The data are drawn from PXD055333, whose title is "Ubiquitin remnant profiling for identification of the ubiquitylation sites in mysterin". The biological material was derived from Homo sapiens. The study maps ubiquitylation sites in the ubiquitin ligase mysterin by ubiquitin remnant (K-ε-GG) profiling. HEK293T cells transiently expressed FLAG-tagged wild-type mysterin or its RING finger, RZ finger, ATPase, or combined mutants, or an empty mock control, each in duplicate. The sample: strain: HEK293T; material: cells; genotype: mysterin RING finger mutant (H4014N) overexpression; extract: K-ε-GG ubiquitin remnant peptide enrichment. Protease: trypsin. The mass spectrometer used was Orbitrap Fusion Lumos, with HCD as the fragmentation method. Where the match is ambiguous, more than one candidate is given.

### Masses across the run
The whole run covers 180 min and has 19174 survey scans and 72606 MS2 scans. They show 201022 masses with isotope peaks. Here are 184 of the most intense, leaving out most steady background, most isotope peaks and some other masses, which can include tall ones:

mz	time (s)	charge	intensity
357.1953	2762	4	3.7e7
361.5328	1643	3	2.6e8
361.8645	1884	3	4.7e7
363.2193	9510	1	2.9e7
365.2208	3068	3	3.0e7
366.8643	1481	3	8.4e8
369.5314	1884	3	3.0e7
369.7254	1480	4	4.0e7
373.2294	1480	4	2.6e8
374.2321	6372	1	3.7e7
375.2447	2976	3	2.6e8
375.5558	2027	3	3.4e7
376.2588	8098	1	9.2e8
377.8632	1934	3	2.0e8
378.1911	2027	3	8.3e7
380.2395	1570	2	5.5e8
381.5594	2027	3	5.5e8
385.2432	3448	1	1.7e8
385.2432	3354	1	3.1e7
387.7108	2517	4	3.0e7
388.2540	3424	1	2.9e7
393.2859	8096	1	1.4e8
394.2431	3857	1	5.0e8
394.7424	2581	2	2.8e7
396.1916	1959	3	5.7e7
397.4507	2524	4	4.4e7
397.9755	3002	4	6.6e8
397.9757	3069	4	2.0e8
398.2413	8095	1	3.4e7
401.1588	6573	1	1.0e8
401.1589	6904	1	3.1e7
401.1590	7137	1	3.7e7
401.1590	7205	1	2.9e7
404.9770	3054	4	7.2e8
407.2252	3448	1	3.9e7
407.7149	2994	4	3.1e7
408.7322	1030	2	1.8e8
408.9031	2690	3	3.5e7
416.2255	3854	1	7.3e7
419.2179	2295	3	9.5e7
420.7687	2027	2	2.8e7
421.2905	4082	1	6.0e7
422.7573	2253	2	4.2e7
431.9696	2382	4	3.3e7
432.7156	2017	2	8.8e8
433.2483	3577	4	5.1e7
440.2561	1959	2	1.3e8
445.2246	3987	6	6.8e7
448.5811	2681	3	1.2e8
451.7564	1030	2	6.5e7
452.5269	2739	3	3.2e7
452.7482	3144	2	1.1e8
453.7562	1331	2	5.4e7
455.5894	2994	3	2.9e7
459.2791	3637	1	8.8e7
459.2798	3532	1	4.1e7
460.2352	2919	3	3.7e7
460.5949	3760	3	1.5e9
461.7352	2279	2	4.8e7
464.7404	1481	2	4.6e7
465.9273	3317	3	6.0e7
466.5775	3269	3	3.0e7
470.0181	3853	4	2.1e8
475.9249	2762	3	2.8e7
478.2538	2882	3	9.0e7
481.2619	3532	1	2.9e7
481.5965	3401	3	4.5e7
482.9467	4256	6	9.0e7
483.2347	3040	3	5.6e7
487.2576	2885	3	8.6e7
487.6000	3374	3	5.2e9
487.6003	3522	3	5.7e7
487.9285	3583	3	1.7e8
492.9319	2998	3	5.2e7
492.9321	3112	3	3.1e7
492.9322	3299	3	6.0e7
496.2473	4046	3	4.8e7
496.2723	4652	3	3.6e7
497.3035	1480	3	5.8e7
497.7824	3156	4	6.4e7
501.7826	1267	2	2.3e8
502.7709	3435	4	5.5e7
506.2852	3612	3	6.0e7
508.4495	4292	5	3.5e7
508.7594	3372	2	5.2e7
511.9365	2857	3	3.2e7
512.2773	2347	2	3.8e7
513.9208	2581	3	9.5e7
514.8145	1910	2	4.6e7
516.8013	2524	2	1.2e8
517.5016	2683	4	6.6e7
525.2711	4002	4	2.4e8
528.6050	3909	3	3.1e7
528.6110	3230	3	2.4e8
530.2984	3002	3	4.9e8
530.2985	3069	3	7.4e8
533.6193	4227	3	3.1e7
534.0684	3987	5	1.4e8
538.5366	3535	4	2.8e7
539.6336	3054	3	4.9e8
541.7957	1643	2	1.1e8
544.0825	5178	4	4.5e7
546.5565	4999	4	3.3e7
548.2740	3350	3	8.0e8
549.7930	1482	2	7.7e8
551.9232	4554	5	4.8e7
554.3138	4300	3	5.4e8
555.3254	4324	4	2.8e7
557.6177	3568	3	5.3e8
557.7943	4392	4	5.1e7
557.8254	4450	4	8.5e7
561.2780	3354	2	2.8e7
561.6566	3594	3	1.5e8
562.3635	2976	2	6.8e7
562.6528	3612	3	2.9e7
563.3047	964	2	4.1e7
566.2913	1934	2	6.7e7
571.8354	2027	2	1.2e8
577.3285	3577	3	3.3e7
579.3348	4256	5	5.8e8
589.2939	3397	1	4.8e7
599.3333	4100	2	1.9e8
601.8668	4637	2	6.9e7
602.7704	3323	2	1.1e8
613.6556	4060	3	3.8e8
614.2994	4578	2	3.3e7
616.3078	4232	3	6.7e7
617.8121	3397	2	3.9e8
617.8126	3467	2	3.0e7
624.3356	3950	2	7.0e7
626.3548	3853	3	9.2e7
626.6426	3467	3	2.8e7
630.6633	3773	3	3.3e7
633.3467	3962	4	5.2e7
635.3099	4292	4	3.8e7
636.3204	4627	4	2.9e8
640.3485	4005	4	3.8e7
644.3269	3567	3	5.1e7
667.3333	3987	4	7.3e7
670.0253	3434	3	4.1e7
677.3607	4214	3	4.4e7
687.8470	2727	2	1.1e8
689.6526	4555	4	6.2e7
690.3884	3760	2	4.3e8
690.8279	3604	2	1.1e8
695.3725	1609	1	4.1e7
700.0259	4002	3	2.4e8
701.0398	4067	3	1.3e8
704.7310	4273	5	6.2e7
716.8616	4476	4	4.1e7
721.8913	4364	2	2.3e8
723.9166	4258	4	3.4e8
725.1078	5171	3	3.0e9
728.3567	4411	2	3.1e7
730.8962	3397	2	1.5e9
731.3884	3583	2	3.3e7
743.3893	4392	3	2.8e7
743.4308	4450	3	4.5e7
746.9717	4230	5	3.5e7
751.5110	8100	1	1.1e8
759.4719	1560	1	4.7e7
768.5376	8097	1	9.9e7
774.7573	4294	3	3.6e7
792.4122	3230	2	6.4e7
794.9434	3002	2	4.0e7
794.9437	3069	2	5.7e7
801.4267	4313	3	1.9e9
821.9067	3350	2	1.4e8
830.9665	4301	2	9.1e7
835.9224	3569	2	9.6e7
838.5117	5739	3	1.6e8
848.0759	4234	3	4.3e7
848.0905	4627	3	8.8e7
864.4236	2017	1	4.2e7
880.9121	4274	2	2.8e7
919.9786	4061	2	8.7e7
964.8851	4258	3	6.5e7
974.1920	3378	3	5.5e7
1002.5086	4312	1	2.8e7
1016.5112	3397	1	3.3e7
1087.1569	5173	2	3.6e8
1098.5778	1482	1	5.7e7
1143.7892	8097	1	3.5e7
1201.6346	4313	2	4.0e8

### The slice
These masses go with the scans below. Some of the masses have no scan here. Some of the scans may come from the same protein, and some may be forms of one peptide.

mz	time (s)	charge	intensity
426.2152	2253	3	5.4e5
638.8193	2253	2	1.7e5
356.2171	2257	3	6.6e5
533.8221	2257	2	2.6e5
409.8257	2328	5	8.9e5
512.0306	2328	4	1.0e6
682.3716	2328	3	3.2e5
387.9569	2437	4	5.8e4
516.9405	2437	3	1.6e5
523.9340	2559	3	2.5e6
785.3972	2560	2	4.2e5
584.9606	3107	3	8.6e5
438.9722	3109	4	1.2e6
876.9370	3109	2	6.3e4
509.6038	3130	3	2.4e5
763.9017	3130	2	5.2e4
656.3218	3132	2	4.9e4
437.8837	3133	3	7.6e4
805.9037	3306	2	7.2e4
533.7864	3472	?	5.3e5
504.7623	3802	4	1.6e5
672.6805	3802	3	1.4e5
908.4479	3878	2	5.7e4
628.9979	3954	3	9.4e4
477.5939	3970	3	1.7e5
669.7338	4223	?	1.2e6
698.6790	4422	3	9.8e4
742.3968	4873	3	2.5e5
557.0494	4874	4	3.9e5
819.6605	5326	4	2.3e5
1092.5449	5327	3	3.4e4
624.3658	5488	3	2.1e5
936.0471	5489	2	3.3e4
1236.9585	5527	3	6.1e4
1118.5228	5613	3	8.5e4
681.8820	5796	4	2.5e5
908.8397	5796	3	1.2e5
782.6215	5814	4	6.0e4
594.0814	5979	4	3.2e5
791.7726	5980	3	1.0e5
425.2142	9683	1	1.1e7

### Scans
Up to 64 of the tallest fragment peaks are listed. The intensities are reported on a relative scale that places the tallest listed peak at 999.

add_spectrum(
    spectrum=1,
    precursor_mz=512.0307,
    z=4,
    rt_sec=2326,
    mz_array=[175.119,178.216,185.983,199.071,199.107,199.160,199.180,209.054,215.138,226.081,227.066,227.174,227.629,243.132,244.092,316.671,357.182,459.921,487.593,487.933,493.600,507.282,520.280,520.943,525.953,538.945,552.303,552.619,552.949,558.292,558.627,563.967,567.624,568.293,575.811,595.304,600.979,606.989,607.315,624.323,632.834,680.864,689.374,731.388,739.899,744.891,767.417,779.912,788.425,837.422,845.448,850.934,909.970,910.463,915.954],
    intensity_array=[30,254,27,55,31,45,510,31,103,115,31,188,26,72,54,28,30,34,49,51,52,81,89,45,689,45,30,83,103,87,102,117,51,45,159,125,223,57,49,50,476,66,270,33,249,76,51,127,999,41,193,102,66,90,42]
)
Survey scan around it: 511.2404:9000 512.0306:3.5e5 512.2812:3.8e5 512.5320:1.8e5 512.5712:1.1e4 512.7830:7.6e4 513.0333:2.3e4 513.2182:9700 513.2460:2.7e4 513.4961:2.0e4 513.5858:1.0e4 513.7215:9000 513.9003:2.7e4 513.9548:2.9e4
Best candidate: LLENPTINHQK[GG]NRPTR (99%)
From: Condensin complex subunit 1 (NCAPD2, Q15021)
Assignments: y1 = 175.119; int. PT = 199.107; a2 = 199.180; int. TI = 215.138; int. EN-18 = 226.081; b2 = 227.174; int. LE = 243.132; int. EN = 244.092; y10(3+) = 459.921; y11(3+) = 493.600; y7(2+) = 507.282; y12(3+) = 525.953; y13(3+) = 563.967; y8(2+) = 575.811; y9(2+) = 632.834; y10-17(2+) = 680.864; y10(2+) = 689.374; y11-17(2+) = 731.388; y11(2+) = 739.899; y12-17(2+) = 779.912; y12(2+) = 788.425; y13(2+) = 845.448; y14(2+) = 909.970

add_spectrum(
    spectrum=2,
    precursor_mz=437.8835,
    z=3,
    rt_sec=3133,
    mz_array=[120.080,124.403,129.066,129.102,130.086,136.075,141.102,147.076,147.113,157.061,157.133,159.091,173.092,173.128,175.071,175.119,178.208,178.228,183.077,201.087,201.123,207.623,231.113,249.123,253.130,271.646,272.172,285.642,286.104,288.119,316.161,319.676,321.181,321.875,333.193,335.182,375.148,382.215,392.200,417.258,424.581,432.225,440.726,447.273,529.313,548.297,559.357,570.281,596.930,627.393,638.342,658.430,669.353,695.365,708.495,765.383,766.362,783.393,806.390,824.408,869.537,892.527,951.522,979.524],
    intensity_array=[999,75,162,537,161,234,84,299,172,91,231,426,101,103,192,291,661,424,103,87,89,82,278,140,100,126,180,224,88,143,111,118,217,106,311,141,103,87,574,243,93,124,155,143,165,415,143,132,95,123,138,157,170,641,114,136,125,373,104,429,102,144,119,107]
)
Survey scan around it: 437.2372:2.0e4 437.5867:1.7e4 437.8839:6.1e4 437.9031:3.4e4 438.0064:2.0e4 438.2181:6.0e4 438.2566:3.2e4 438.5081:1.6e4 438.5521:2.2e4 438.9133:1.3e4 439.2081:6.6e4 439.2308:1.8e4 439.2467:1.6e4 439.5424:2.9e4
Best candidate: SSEALEFMK[GG]R (99%)
From: BSD domain-containing protein 1 (BSDC1, Q9NW68)
Assignments: immonium F = 120.080; a2 = 147.076; b2-18 = 157.061; b2 = 175.071; y1 = 175.119; b3-18 = 286.104; int. SEA = 288.119; b4 = 375.148; y2 = 417.258; y3 = 548.297; y4 = 695.365; y5-18 = 806.390; y5 = 824.408

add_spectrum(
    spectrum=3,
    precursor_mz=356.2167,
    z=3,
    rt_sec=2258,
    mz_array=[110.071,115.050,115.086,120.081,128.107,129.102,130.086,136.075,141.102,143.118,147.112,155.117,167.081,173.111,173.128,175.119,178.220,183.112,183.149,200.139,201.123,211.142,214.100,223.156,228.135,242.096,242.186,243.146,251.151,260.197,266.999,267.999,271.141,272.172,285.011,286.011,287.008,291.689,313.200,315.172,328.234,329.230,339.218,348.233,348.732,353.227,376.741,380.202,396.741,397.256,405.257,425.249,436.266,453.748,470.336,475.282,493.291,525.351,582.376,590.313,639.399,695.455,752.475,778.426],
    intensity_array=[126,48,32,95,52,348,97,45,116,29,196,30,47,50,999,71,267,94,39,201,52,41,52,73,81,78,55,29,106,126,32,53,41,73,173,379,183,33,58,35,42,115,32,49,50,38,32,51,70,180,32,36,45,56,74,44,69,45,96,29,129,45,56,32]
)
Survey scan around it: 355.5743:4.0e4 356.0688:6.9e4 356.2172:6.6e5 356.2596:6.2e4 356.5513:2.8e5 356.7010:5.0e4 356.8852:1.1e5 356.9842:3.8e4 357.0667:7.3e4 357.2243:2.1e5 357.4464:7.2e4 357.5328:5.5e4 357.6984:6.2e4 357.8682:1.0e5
Best candidate: SLNLK[GG]HIK (99%)
From: Spliceosome RNA helicase DDX39B (DDX39B, Q13838)
Assignments: immonium H = 110.071; y1-18 = 129.102; y1-17 = 130.086; y1 = 147.112; a2 = 173.128; b2-18 = 183.112; b2 = 201.123; y2-18 = 242.186; y2 = 260.197; b3 = 315.172; y5(2+) = 376.741; y3 = 397.256; y6-17(2+) = 425.249; int. LK[GG]H = 493.291; y4 = 639.399; y5 = 752.475

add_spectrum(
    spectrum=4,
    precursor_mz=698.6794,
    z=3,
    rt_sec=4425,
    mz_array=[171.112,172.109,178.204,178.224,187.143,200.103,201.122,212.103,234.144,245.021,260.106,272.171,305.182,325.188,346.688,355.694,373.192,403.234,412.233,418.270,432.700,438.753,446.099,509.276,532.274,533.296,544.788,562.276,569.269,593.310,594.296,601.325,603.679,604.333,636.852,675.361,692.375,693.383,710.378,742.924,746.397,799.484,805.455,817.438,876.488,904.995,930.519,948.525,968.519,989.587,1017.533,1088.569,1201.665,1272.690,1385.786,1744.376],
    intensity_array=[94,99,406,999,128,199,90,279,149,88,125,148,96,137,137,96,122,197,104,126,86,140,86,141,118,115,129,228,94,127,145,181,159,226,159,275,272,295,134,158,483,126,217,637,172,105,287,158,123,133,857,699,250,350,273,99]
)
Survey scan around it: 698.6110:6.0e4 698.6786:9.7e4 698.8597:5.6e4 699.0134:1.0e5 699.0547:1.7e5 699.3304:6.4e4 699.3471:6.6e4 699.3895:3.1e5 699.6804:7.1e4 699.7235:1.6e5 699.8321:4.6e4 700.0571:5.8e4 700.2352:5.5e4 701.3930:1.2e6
Best candidate: GLEK[GG]QGNC[Carbamidomethyl]YLAALNC[Carbamidomethyl]LR (90%)
From: Nuclear pore complex protein Nup160 (NUP160, Q12769)
Assignments: b2 = 171.112; y4 = 562.276; y5 = 675.361; y6 = 746.397; y7 = 817.438; y8 = 930.519

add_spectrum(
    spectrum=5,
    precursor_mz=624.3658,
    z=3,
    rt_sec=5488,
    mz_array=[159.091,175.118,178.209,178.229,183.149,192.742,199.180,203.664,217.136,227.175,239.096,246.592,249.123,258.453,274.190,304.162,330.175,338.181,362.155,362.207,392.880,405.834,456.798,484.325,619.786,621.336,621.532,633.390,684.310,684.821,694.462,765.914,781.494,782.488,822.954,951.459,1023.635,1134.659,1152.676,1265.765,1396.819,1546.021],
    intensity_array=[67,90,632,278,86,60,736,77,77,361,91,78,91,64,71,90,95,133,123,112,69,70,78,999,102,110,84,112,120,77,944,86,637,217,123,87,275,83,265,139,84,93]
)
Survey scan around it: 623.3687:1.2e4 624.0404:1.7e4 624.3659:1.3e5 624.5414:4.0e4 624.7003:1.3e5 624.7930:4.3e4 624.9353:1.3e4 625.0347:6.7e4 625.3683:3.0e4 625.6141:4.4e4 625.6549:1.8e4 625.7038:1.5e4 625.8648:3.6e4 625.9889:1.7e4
Best candidate: LLFTMLEK[GG]SPLPIVR (99%)
From: Condensin complex subunit 1 (NCAPD2, Q15021)
Assignments: y1 = 175.118; a2 = 199.180; b2 = 227.175; int. FT = 249.123; y2 = 274.190; int. LFT = 362.207; y4 = 484.325; y10(2+) = 633.390; y6 = 694.462; y7 = 781.494; y13(2+) = 822.954; y8 = 1023.635; y9-18 = 1134.659; y9 = 1152.676; y10 = 1265.765; y11 = 1396.819

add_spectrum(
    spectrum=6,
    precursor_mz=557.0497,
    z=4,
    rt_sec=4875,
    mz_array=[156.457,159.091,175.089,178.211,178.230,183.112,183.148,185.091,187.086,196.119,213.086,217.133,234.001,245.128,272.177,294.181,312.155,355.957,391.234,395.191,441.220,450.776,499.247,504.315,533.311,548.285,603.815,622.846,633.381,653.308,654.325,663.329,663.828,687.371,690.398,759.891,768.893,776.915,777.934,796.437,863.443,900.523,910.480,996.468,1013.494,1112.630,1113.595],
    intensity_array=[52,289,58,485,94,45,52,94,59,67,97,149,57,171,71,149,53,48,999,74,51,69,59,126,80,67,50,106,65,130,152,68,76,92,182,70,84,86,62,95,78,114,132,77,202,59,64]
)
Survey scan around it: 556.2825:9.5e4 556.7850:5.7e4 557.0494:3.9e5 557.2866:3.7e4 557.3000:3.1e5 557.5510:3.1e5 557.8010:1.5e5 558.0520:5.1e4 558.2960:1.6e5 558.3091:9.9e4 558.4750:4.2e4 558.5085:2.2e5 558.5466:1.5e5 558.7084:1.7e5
Best candidate: ETVTK[GG]GFVHPDPLWIPFK (90%)
From: Condensin complex subunit 1 (NCAPD2, Q15021)
Assignments: immonium W = 159.091; y3(2+) = 196.119; b2-18 = 213.086; int. PF-28 = 217.133; int. PF = 245.128; y2 = 294.181; b3-18 = 312.155; y3 = 391.234; y7(2+) = 450.776; y4 = 504.315; b9-18(2+) = 548.285; b11-18(2+) = 654.325; b11(2+) = 663.329; b11(2+) isotope = 663.828; y5 = 690.398; b13-17(2+) = 759.891; y13(2+) = 776.915; y7 = 900.523; y9 = 1112.630

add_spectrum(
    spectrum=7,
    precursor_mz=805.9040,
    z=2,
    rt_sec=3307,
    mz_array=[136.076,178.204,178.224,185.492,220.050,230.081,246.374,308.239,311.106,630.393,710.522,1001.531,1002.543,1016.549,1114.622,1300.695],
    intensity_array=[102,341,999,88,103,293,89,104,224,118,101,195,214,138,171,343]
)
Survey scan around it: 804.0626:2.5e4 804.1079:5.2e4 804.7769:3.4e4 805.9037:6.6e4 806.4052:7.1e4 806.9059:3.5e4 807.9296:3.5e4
Best candidate: YM[Oxidation]WINQELK[GG]QK (80%); alternatively YM[Oxidation]WINQELKQK[GG] (10%)
From: Kinesin-like protein KIF7 (KIF7, Q2M1P5)
Assignments, taking the likeliest candidate: immonium Y = 136.076; b2 = 311.106; y4 = 630.393; y7 = 1001.531; y8 = 1114.622; y9 = 1300.695

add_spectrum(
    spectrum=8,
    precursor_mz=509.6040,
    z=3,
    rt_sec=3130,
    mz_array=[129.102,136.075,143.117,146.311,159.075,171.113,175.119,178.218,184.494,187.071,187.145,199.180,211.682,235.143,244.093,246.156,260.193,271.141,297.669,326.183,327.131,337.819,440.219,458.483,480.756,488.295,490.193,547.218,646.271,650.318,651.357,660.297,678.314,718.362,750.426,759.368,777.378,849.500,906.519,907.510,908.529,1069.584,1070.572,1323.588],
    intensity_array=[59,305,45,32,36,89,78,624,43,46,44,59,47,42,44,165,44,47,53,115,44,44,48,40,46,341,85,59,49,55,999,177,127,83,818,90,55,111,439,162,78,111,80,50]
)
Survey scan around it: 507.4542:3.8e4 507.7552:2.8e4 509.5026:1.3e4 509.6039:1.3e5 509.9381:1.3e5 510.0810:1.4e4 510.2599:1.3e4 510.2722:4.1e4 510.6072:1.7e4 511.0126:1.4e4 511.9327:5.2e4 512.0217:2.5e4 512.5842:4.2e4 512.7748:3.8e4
Best candidate: IGEGTYGVVYK[GG]AR (99%)
From: Cyclin-dependent kinase 2 (CDK2, P24941)
Assignments: immonium Y = 136.075; a2 = 143.117; int. GT = 159.075; b2 = 171.113; y1 = 175.119; int. GE = 187.071; int. GEG = 244.093; y2 = 246.156; y4(2+) = 326.183; b5-18 = 440.219; y3 = 488.295; a7 = 650.318; y4 = 651.357; b7-18 = 660.297; b7 = 678.314; y5 = 750.426; b8-18 = 759.368; b8 = 777.378; y6 = 849.500; y7 = 906.519; y8 = 1069.584

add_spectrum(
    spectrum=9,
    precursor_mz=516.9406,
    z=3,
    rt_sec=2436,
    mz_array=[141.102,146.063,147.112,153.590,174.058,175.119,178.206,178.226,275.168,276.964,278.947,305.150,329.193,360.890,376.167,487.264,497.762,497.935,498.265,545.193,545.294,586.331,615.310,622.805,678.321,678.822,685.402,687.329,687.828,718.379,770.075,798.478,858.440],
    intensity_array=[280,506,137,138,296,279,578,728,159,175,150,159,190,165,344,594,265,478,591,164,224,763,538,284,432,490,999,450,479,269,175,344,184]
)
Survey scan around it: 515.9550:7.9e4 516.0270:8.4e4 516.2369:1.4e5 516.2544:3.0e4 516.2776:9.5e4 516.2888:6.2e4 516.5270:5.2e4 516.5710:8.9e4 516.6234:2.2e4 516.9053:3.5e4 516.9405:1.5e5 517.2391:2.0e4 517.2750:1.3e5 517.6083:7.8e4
Best candidate: K[GG]NC[Carbamidomethyl]PHIVVGTPGR (99%)
From: Spliceosome RNA helicase DDX39B (DDX39B, Q13838)
Assignments: y1 = 175.119; y3 = 329.193; b5(2+) = 376.167; y5 = 487.264; y6 = 586.331; y7 = 685.402; y8 = 798.478

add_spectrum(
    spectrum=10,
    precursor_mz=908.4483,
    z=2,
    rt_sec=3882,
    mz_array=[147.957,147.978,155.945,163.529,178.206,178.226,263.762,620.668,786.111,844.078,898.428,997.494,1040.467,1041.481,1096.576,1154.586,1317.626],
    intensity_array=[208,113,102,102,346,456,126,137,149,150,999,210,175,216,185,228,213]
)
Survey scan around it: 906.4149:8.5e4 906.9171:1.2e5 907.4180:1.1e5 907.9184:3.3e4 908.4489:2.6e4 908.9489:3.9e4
Best candidate: QDFSK[GG]VVPPLDEDGR (60%)
From: Cyclin-dependent kinase 2 (CDK2, P24941), if the peptide is right
Assignments: y8 = 898.428; y9 = 997.494; y10 = 1096.576

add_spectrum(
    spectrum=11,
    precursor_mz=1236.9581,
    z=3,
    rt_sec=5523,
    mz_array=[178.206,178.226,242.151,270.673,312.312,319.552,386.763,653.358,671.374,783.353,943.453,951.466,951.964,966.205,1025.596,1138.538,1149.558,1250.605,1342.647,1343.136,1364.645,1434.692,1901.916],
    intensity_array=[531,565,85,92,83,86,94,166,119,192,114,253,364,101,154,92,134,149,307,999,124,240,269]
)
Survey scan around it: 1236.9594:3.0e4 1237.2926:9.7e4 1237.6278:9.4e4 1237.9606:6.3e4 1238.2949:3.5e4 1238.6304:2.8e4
Best candidate: STLQQLLQLPQGEEEIPEQIANTETTEDVK[GG]GR (60%)
From: Condensin complex subunit 1 (NCAPD2, Q15021), if the peptide is right
Assignments: b6-18 = 653.358; b6 = 671.374; y16(2+) = 951.466; y16(2+) isotope = 951.964; b9 = 1025.596; y23(2+) = 1342.647; y12 = 1434.692; y16 = 1901.916

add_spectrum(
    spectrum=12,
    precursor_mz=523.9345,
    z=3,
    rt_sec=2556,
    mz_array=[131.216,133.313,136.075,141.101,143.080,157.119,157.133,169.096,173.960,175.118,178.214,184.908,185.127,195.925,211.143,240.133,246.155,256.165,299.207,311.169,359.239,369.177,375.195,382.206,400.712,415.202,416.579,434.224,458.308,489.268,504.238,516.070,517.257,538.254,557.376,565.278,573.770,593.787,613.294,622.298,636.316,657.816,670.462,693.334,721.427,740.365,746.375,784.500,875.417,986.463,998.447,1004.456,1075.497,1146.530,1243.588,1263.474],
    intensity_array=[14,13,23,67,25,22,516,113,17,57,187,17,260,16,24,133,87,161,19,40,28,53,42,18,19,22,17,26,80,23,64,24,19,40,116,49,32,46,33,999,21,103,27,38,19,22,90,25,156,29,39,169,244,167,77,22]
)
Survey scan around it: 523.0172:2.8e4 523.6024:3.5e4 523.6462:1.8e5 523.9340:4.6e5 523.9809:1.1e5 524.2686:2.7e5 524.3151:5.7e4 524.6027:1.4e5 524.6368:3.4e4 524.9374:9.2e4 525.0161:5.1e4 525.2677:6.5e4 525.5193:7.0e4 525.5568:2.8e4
Best candidate: ALAAPAAEEK[GG]EEAR (99%)
From: Large neutral amino acids transporter small subunit 1 (SLC7A5, Q01650)
Assignments: int. AP-28 = 141.101; int. AA = 143.080; a2 = 157.133; int. AP = 169.096; y1 = 175.118; b2 = 185.127; int. AAP = 240.133; y2 = 246.155; b3 = 256.165; int. AAPA = 311.169; int. PAAE = 369.177; y3 = 375.195; y4 = 504.238; y8(2+) = 538.254; y9(2+) = 573.770; y10-18(2+) = 613.294; y10(2+) = 622.298; y11(2+) = 657.816; y12(2+) = 693.334; y5 = 746.375; y6 = 875.417; y7 = 1004.456; y8 = 1075.497; y9 = 1146.530; y10 = 1243.588

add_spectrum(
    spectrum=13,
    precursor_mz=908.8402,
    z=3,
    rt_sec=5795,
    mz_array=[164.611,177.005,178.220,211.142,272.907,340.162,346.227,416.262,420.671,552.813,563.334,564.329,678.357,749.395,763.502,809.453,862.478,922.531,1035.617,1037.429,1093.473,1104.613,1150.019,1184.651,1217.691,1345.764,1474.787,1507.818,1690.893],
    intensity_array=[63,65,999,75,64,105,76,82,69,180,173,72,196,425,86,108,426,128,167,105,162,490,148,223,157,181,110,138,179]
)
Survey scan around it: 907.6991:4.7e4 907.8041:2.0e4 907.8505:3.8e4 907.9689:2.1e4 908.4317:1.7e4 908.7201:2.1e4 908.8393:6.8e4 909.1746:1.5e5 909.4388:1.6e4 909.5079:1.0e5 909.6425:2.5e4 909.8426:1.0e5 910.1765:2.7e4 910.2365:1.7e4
Best candidate: DLKPQNLLINTEGAIK[GG]LADFGLAR (99%)
From: Cyclin-dependent kinase 2 (CDK2, P24941)
Assignments: int. PQN = 340.162; y4 = 416.262; y9(2+) = 552.813; y5 = 563.334; y6 = 678.357; y7 = 749.395; b7 = 809.453; y8 = 862.478; b8 = 922.531; b9 = 1035.617; y9 = 1104.613; y21(2+) = 1184.651; y10 = 1217.691; y12 = 1345.764; y13 = 1474.787; b14 = 1507.818

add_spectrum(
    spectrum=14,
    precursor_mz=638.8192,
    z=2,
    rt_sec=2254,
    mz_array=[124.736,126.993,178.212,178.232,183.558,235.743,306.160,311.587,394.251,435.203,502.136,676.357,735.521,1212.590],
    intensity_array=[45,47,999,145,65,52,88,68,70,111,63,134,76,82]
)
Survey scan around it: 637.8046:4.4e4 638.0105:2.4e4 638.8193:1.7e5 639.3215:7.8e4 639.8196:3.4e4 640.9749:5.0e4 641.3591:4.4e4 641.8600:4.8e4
Best candidate: ETQK[GG]LQEMR (90%)
From: Condensin complex subunit 1 (NCAPD2, Q15021)
Assignments: y2 = 306.160; y3 = 435.203; y5 = 676.357

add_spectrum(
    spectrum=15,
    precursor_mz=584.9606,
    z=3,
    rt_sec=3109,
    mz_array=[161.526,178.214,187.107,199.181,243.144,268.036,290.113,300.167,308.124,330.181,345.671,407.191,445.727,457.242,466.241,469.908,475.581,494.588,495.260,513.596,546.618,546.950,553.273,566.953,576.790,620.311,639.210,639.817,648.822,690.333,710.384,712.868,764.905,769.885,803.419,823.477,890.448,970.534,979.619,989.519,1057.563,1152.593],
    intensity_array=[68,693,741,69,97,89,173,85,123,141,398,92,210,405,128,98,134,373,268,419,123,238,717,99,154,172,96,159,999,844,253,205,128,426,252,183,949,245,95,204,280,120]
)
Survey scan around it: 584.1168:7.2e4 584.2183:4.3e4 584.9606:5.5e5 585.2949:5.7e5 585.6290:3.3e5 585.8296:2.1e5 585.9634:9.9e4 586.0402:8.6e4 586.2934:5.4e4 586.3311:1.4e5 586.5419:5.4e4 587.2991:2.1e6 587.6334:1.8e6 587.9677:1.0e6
Best candidate: DVK[GG]GSYVSIHSSGFR (99%)
From: Spliceosome RNA helicase DDX39B (DDX39B, Q13838)
Assignments: a2 = 187.107; int. GSY-18 = 290.113; int. K[GG]G = 300.167; int. GSY = 308.124; y6(2+) = 345.671; int. GSYV = 407.191; y8(2+) = 445.727; b3 = 457.242; y4 = 466.241; y9(2+) = 495.260; y13(3+) = 513.596; y14(3+) = 546.618; y14(3+) isotope = 546.950; y5 = 553.273; y10(2+) = 576.790; y11(2+) = 620.311; y12-18(2+) = 639.817; y12(2+) = 648.822; y6 = 690.333; y13(2+) = 769.885; y7 = 803.419; y8 = 890.448; y9 = 989.519; y10 = 1152.593

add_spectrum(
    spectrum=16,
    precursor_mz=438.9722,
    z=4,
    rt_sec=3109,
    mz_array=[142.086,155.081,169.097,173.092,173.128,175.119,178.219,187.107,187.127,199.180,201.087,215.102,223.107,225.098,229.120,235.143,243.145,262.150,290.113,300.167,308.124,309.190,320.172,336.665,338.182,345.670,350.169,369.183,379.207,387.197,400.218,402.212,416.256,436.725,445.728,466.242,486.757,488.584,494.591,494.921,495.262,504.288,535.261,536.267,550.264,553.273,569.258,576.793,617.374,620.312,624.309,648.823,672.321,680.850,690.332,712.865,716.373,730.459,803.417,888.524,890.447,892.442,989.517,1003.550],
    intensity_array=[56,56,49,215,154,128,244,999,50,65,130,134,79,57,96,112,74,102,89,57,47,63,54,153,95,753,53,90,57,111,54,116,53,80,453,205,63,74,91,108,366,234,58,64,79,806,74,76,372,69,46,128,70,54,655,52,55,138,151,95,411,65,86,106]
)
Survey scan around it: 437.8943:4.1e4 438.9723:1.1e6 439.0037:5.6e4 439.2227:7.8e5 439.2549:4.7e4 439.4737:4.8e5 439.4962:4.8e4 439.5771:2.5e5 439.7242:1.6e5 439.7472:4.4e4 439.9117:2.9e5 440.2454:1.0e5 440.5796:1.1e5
The same neutral mass as scan 15, in a different charge state and at about the same time. The peaks in common include scan 15's y7, y8, y8(2+), y9, y9(2+), y10(2+), y11(2+) and y12(2+).
Best candidate: DVK[GG]GSYVSIHSSGFR (99%)
From: Spliceosome RNA helicase DDX39B (DDX39B, Q13838)
Assignments: y1 = 175.119; a2 = 187.107; b2 = 215.102; int. HS = 225.098; int. GSY-18 = 290.113; int. K[GG]G = 300.167; int. GSY = 308.124; int. SIH-18 = 320.172; y6-18(2+) = 336.665; int. SIH = 338.182; y6(2+) = 345.670; int. SYV = 350.169; y3 = 379.207; int. K[GG]GS = 387.197; y7(2+) = 402.212; y8-18(2+) = 436.725; y8(2+) = 445.728; y4 = 466.242; y9(2+) = 495.262; y5-18 = 535.261; int. K[GG]GSY = 550.264; y5 = 553.273; y10(2+) = 576.793; y11(2+) = 620.312; y12(2+) = 648.823; y6-18 = 672.321; y6 = 690.332; y7 = 803.417; y8 = 890.447; y9 = 989.517

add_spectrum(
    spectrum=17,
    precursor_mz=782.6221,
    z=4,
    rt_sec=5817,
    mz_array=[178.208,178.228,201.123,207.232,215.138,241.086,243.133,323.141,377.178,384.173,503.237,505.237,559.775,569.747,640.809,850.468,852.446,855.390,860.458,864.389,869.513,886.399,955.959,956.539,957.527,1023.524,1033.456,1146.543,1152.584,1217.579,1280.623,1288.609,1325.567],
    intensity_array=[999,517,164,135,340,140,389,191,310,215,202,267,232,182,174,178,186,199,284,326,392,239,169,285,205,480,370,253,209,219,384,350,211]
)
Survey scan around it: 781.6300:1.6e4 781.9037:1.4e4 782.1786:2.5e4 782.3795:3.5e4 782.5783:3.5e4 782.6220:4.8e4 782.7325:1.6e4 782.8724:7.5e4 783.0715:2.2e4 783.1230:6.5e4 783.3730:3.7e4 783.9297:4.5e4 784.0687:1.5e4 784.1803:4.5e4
Best candidate: LEEENRDFLAALEDAMEQYK[GG]LQSDR (90%)
From: Kinesin-like protein KIF7 (KIF7, Q2M1P5)
Assignments: a2 = 215.138; b2 = 243.133; y3 = 377.178; y4 = 505.237; y9(2+) = 640.809; y6 = 860.458; b7 = 886.399; y15(2+) = 955.959; y7 = 1023.524; b8 = 1033.456; b9 = 1146.543; b10 = 1217.579; y9 = 1280.623; b11 = 1288.609

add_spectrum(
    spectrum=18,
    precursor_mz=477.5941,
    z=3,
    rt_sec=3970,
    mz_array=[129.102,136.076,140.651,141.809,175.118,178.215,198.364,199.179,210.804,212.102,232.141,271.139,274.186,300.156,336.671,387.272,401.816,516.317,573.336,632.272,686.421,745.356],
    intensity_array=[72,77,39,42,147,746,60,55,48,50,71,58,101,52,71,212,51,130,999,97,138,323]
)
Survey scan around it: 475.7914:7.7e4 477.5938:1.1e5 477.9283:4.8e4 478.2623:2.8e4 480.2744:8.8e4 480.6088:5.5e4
Best candidate: MK[GG]EELIGELVR (99%)
From: Kinesin-like protein KIF7 (KIF7, Q2M1P5)
Assignments: y1 = 175.118; y2 = 274.186; int. IGE = 300.156; y3 = 387.272; y4 = 516.317; y5 = 573.336; b4 = 632.272; y6 = 686.421; b5 = 745.356

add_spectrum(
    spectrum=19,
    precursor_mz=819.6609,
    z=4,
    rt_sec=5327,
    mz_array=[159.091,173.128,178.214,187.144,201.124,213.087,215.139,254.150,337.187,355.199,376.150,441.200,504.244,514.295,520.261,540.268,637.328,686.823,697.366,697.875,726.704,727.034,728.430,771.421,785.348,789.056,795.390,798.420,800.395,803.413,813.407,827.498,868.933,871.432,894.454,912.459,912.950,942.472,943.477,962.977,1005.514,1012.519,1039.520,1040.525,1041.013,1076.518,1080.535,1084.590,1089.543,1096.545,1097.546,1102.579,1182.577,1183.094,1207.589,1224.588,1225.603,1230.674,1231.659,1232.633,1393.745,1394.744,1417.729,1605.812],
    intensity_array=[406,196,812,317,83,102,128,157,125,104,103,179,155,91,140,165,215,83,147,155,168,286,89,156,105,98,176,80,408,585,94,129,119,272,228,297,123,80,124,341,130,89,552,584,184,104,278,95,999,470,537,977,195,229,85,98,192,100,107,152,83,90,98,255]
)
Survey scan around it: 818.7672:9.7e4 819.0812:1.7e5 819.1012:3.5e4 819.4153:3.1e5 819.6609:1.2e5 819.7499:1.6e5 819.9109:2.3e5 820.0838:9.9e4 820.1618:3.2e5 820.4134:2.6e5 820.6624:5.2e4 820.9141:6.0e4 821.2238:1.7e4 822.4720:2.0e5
Best candidate: TLGTPDEVVWPGVTSMPDYKPSFPK[GG]WAR (99%)
From: Cyclin-dependent kinase 2 (CDK2, P24941)
Assignments: immonium W = 159.091; int. VT-28 = 173.128; a2 = 187.144; int. VT = 201.124; int. PD = 213.087; b2 = 215.139; b3-18 = 254.150; b4-18 = 355.199; int. PDY = 376.150; int. PDEV = 441.200; int. PDYK = 504.244; int. PDEVV = 540.268; y10(2+) = 697.366; y18(3+) = 726.704; y18(3+) isotope = 727.034; y5 = 771.421; b8-18 = 795.390; y12(2+) = 803.413; b8 = 813.407; y13(2+) = 868.933; b9-18 = 894.454; b9 = 912.459; y15(2+) = 962.977; y7 = 1005.514; y16(2+) = 1012.519; y17(2+) = 1041.013; b10-18 = 1080.535; y8-18 = 1084.590; y18(2+) = 1089.543; y8 = 1102.579; y19(2+) = 1182.577; y9 = 1230.674; y10 = 1393.745; y10 isotope = 1394.744; y12 = 1605.812

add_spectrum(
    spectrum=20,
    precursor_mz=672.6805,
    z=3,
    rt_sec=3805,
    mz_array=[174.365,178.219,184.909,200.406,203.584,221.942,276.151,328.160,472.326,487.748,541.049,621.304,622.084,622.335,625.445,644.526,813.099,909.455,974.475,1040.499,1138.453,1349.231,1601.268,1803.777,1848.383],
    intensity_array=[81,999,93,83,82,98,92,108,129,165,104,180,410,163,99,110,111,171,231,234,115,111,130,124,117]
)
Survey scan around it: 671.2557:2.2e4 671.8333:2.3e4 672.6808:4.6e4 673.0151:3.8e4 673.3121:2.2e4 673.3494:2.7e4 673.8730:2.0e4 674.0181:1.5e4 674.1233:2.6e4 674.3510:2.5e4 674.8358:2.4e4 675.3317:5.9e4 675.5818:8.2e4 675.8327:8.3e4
Best candidate: NAHLNALK[GG]MNC[Carbamidomethyl]YALIR (90%)
From: Condensin complex subunit 1 (NCAPD2, Q15021)
Assignments: y4 = 472.326; b6 = 621.304; y7 = 909.455; y8 = 1040.499

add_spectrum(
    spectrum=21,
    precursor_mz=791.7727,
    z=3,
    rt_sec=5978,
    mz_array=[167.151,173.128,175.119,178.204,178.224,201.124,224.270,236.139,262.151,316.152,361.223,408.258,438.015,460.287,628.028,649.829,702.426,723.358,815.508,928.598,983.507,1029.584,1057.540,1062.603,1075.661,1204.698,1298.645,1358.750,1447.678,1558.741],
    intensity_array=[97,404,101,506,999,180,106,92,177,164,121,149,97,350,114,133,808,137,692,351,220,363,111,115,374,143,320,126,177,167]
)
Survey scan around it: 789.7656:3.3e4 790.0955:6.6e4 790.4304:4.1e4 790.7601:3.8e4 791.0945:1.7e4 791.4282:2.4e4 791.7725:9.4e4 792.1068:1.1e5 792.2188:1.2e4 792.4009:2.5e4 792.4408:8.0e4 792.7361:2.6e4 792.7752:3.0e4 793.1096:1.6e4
Best candidate: SIDPGLKEDTLQ[Deamidated]FLIK[GG]VVSR (90%)
From: Condensin complex subunit 1 (NCAPD2, Q15021)
Assignments: a2 = 173.128; y1 = 175.119; b2 = 201.124; y2 = 262.151; b3 = 316.152; y3 = 361.223; y6(2+) = 408.258; y4 = 460.287; b12(2+) = 649.829; y5 = 702.426; b13(2+) = 723.358; y6 = 815.508; y7 = 928.598; y17(2+) = 1029.584; y8 = 1075.661; y9 = 1204.698; b12 = 1298.645

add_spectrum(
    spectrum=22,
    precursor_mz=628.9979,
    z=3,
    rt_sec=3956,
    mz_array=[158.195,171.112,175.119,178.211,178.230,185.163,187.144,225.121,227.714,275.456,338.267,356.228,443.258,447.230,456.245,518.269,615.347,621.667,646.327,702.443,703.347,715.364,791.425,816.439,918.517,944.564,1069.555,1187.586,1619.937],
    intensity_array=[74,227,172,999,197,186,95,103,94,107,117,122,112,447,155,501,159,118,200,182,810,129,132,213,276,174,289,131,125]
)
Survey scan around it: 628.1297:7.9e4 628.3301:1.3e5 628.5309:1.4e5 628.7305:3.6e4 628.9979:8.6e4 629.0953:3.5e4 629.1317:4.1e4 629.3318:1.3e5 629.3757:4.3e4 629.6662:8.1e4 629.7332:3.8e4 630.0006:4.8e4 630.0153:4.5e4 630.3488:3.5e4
Best candidate: GLDGIK[GG]ELEIGQAGSQR (99%)
From: Condensin complex subunit 1 (NCAPD2, Q15021)
Assignments: b2 = 171.112; y1 = 175.119; int. IK[GG] = 356.228; y4 = 447.230; b5 = 456.245; y5 = 518.269; y6 = 646.327; y7 = 703.347; y12(2+) = 715.364; y14-18(2+) = 791.425; y8 = 816.439; b9 = 1069.555; y11 = 1187.586

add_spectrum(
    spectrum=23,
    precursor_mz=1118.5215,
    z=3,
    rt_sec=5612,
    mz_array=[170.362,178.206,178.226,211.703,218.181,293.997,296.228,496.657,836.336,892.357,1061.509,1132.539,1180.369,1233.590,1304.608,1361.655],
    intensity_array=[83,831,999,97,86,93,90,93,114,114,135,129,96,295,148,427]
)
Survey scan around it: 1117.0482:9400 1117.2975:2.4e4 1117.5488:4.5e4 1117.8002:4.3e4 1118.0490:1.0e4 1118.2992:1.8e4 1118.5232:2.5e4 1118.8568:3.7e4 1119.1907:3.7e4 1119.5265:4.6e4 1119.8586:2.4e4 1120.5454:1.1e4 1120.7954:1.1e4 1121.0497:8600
Best candidate: EK[GG]NTSSETTMEEELGLVGATADDTEAELIR (60%)
From: Condensin complex subunit 1 (NCAPD2, Q15021), if the peptide is right
Assignments: y9 = 1061.509; y10 = 1132.539; y11 = 1233.590; y12 = 1304.608; y13 = 1361.655

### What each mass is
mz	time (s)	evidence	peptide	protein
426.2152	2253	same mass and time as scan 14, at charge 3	ETQK[GG]LQEMR	NCAPD2
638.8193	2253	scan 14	ETQK[GG]LQEMR	NCAPD2
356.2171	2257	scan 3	SLNLK[GG]HIK	DDX39B
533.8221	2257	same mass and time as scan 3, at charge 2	SLNLK[GG]HIK	DDX39B
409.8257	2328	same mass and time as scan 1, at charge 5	LLENPTINHQK[GG]NRPTR	NCAPD2
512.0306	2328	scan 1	LLENPTINHQK[GG]NRPTR	NCAPD2
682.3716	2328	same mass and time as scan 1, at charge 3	LLENPTINHQK[GG]NRPTR	NCAPD2
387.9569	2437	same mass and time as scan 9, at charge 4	K[GG]NC[Carbamidomethyl]PHIVVGTPGR	DDX39B
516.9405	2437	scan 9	K[GG]NC[Carbamidomethyl]PHIVVGTPGR	DDX39B
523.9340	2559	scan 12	ALAAPAAEEK[GG]EEAR	SLC7A5
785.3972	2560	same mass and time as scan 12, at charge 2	ALAAPAAEEK[GG]EEAR	SLC7A5
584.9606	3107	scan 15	DVK[GG]GSYVSIHSSGFR	DDX39B
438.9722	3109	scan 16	DVK[GG]GSYVSIHSSGFR	DDX39B
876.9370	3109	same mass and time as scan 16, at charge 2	DVK[GG]GSYVSIHSSGFR	DDX39B
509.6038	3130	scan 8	IGEGTYGVVYK[GG]AR	CDK2
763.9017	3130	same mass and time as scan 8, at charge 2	IGEGTYGVVYK[GG]AR	CDK2
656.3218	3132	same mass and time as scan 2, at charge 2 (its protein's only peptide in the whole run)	SSEALEFMK[GG]R	BSDC1 (rests on one peptide)
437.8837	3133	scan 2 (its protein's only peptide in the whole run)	SSEALEFMK[GG]R	BSDC1 (rests on one peptide)
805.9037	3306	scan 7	YM[Oxidation]WINQELK[GG]QK (site uncertain)	KIF7
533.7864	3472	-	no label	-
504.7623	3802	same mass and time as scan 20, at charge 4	NAHLNALK[GG]MNC[Carbamidomethyl]YALIR	NCAPD2
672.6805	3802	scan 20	NAHLNALK[GG]MNC[Carbamidomethyl]YALIR	NCAPD2
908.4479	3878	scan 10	QDFSK[GG]VVPPLDEDGR (uncertain)	CDK2, if the peptide is right
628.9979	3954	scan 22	GLDGIK[GG]ELEIGQAGSQR	NCAPD2
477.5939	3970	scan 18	MK[GG]EELIGELVR	KIF7
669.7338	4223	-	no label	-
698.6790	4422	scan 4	GLEK[GG]QGNC[Carbamidomethyl]YLAALNC[Carbamidomethyl]LR	NUP160
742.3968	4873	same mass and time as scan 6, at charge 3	ETVTK[GG]GFVHPDPLWIPFK	NCAPD2
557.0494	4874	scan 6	ETVTK[GG]GFVHPDPLWIPFK	NCAPD2
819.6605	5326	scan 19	TLGTPDEVVWPGVTSMPDYKPSFPK[GG]WAR	CDK2
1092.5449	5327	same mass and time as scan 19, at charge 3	TLGTPDEVVWPGVTSMPDYKPSFPK[GG]WAR	CDK2
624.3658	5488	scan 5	LLFTMLEK[GG]SPLPIVR	NCAPD2
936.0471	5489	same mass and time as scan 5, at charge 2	LLFTMLEK[GG]SPLPIVR	NCAPD2
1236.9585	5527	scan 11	STLQQLLQLPQGEEEIPEQIANTETTEDVK[GG]GR (uncertain)	NCAPD2, if the peptide is right
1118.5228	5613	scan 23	EK[GG]NTSSETTMEEELGLVGATADDTEAELIR (uncertain)	NCAPD2, if the peptide is right
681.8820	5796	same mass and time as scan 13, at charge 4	DLKPQNLLINTEGAIK[GG]LADFGLAR	CDK2
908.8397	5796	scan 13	DLKPQNLLINTEGAIK[GG]LADFGLAR	CDK2
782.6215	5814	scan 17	LEEENRDFLAALEDAMEQYK[GG]LQSDR	KIF7
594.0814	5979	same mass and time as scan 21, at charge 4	SIDPGLKEDTLQ[Deamidated]FLIK[GG]VVSR	NCAPD2
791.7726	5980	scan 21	SIDPGLKEDTLQ[Deamidated]FLIK[GG]VVSR	NCAPD2
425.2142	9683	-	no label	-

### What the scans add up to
- Scans 1, 5, 6, 14, 20, 21 and 22: 7 peptides of Condensin complex subunit 1 (NCAPD2, Q15021). These scans cover residues 72-91, 111-126, 205-220, 453-461, 851-868, 1058-1072 and 1296-1312 of its 1401 residues. Scans 11 and 23 may belong here too.
- Scans 3, 9, 15 and 16: 3 peptides of Spliceosome RNA helicase DDX39B (DDX39B, Q13838). These scans cover residues 34-48, 163-175 and 184-191 of its 428 residues.
- Scans 7, 17 and 18: 3 peptides of Kinesin-like protein KIF7 (KIF7, Q2M1P5). These scans cover residues 499-523, 719-729 and 1200-1210 of its 1343 residues.
- Scans 8, 13 and 19: 3 peptides of Cyclin-dependent kinase 2 (CDK2, P24941). These scans cover residues 10-22, 127-150 and 218-245 of its 298 residues. Scan 10 may belong here too.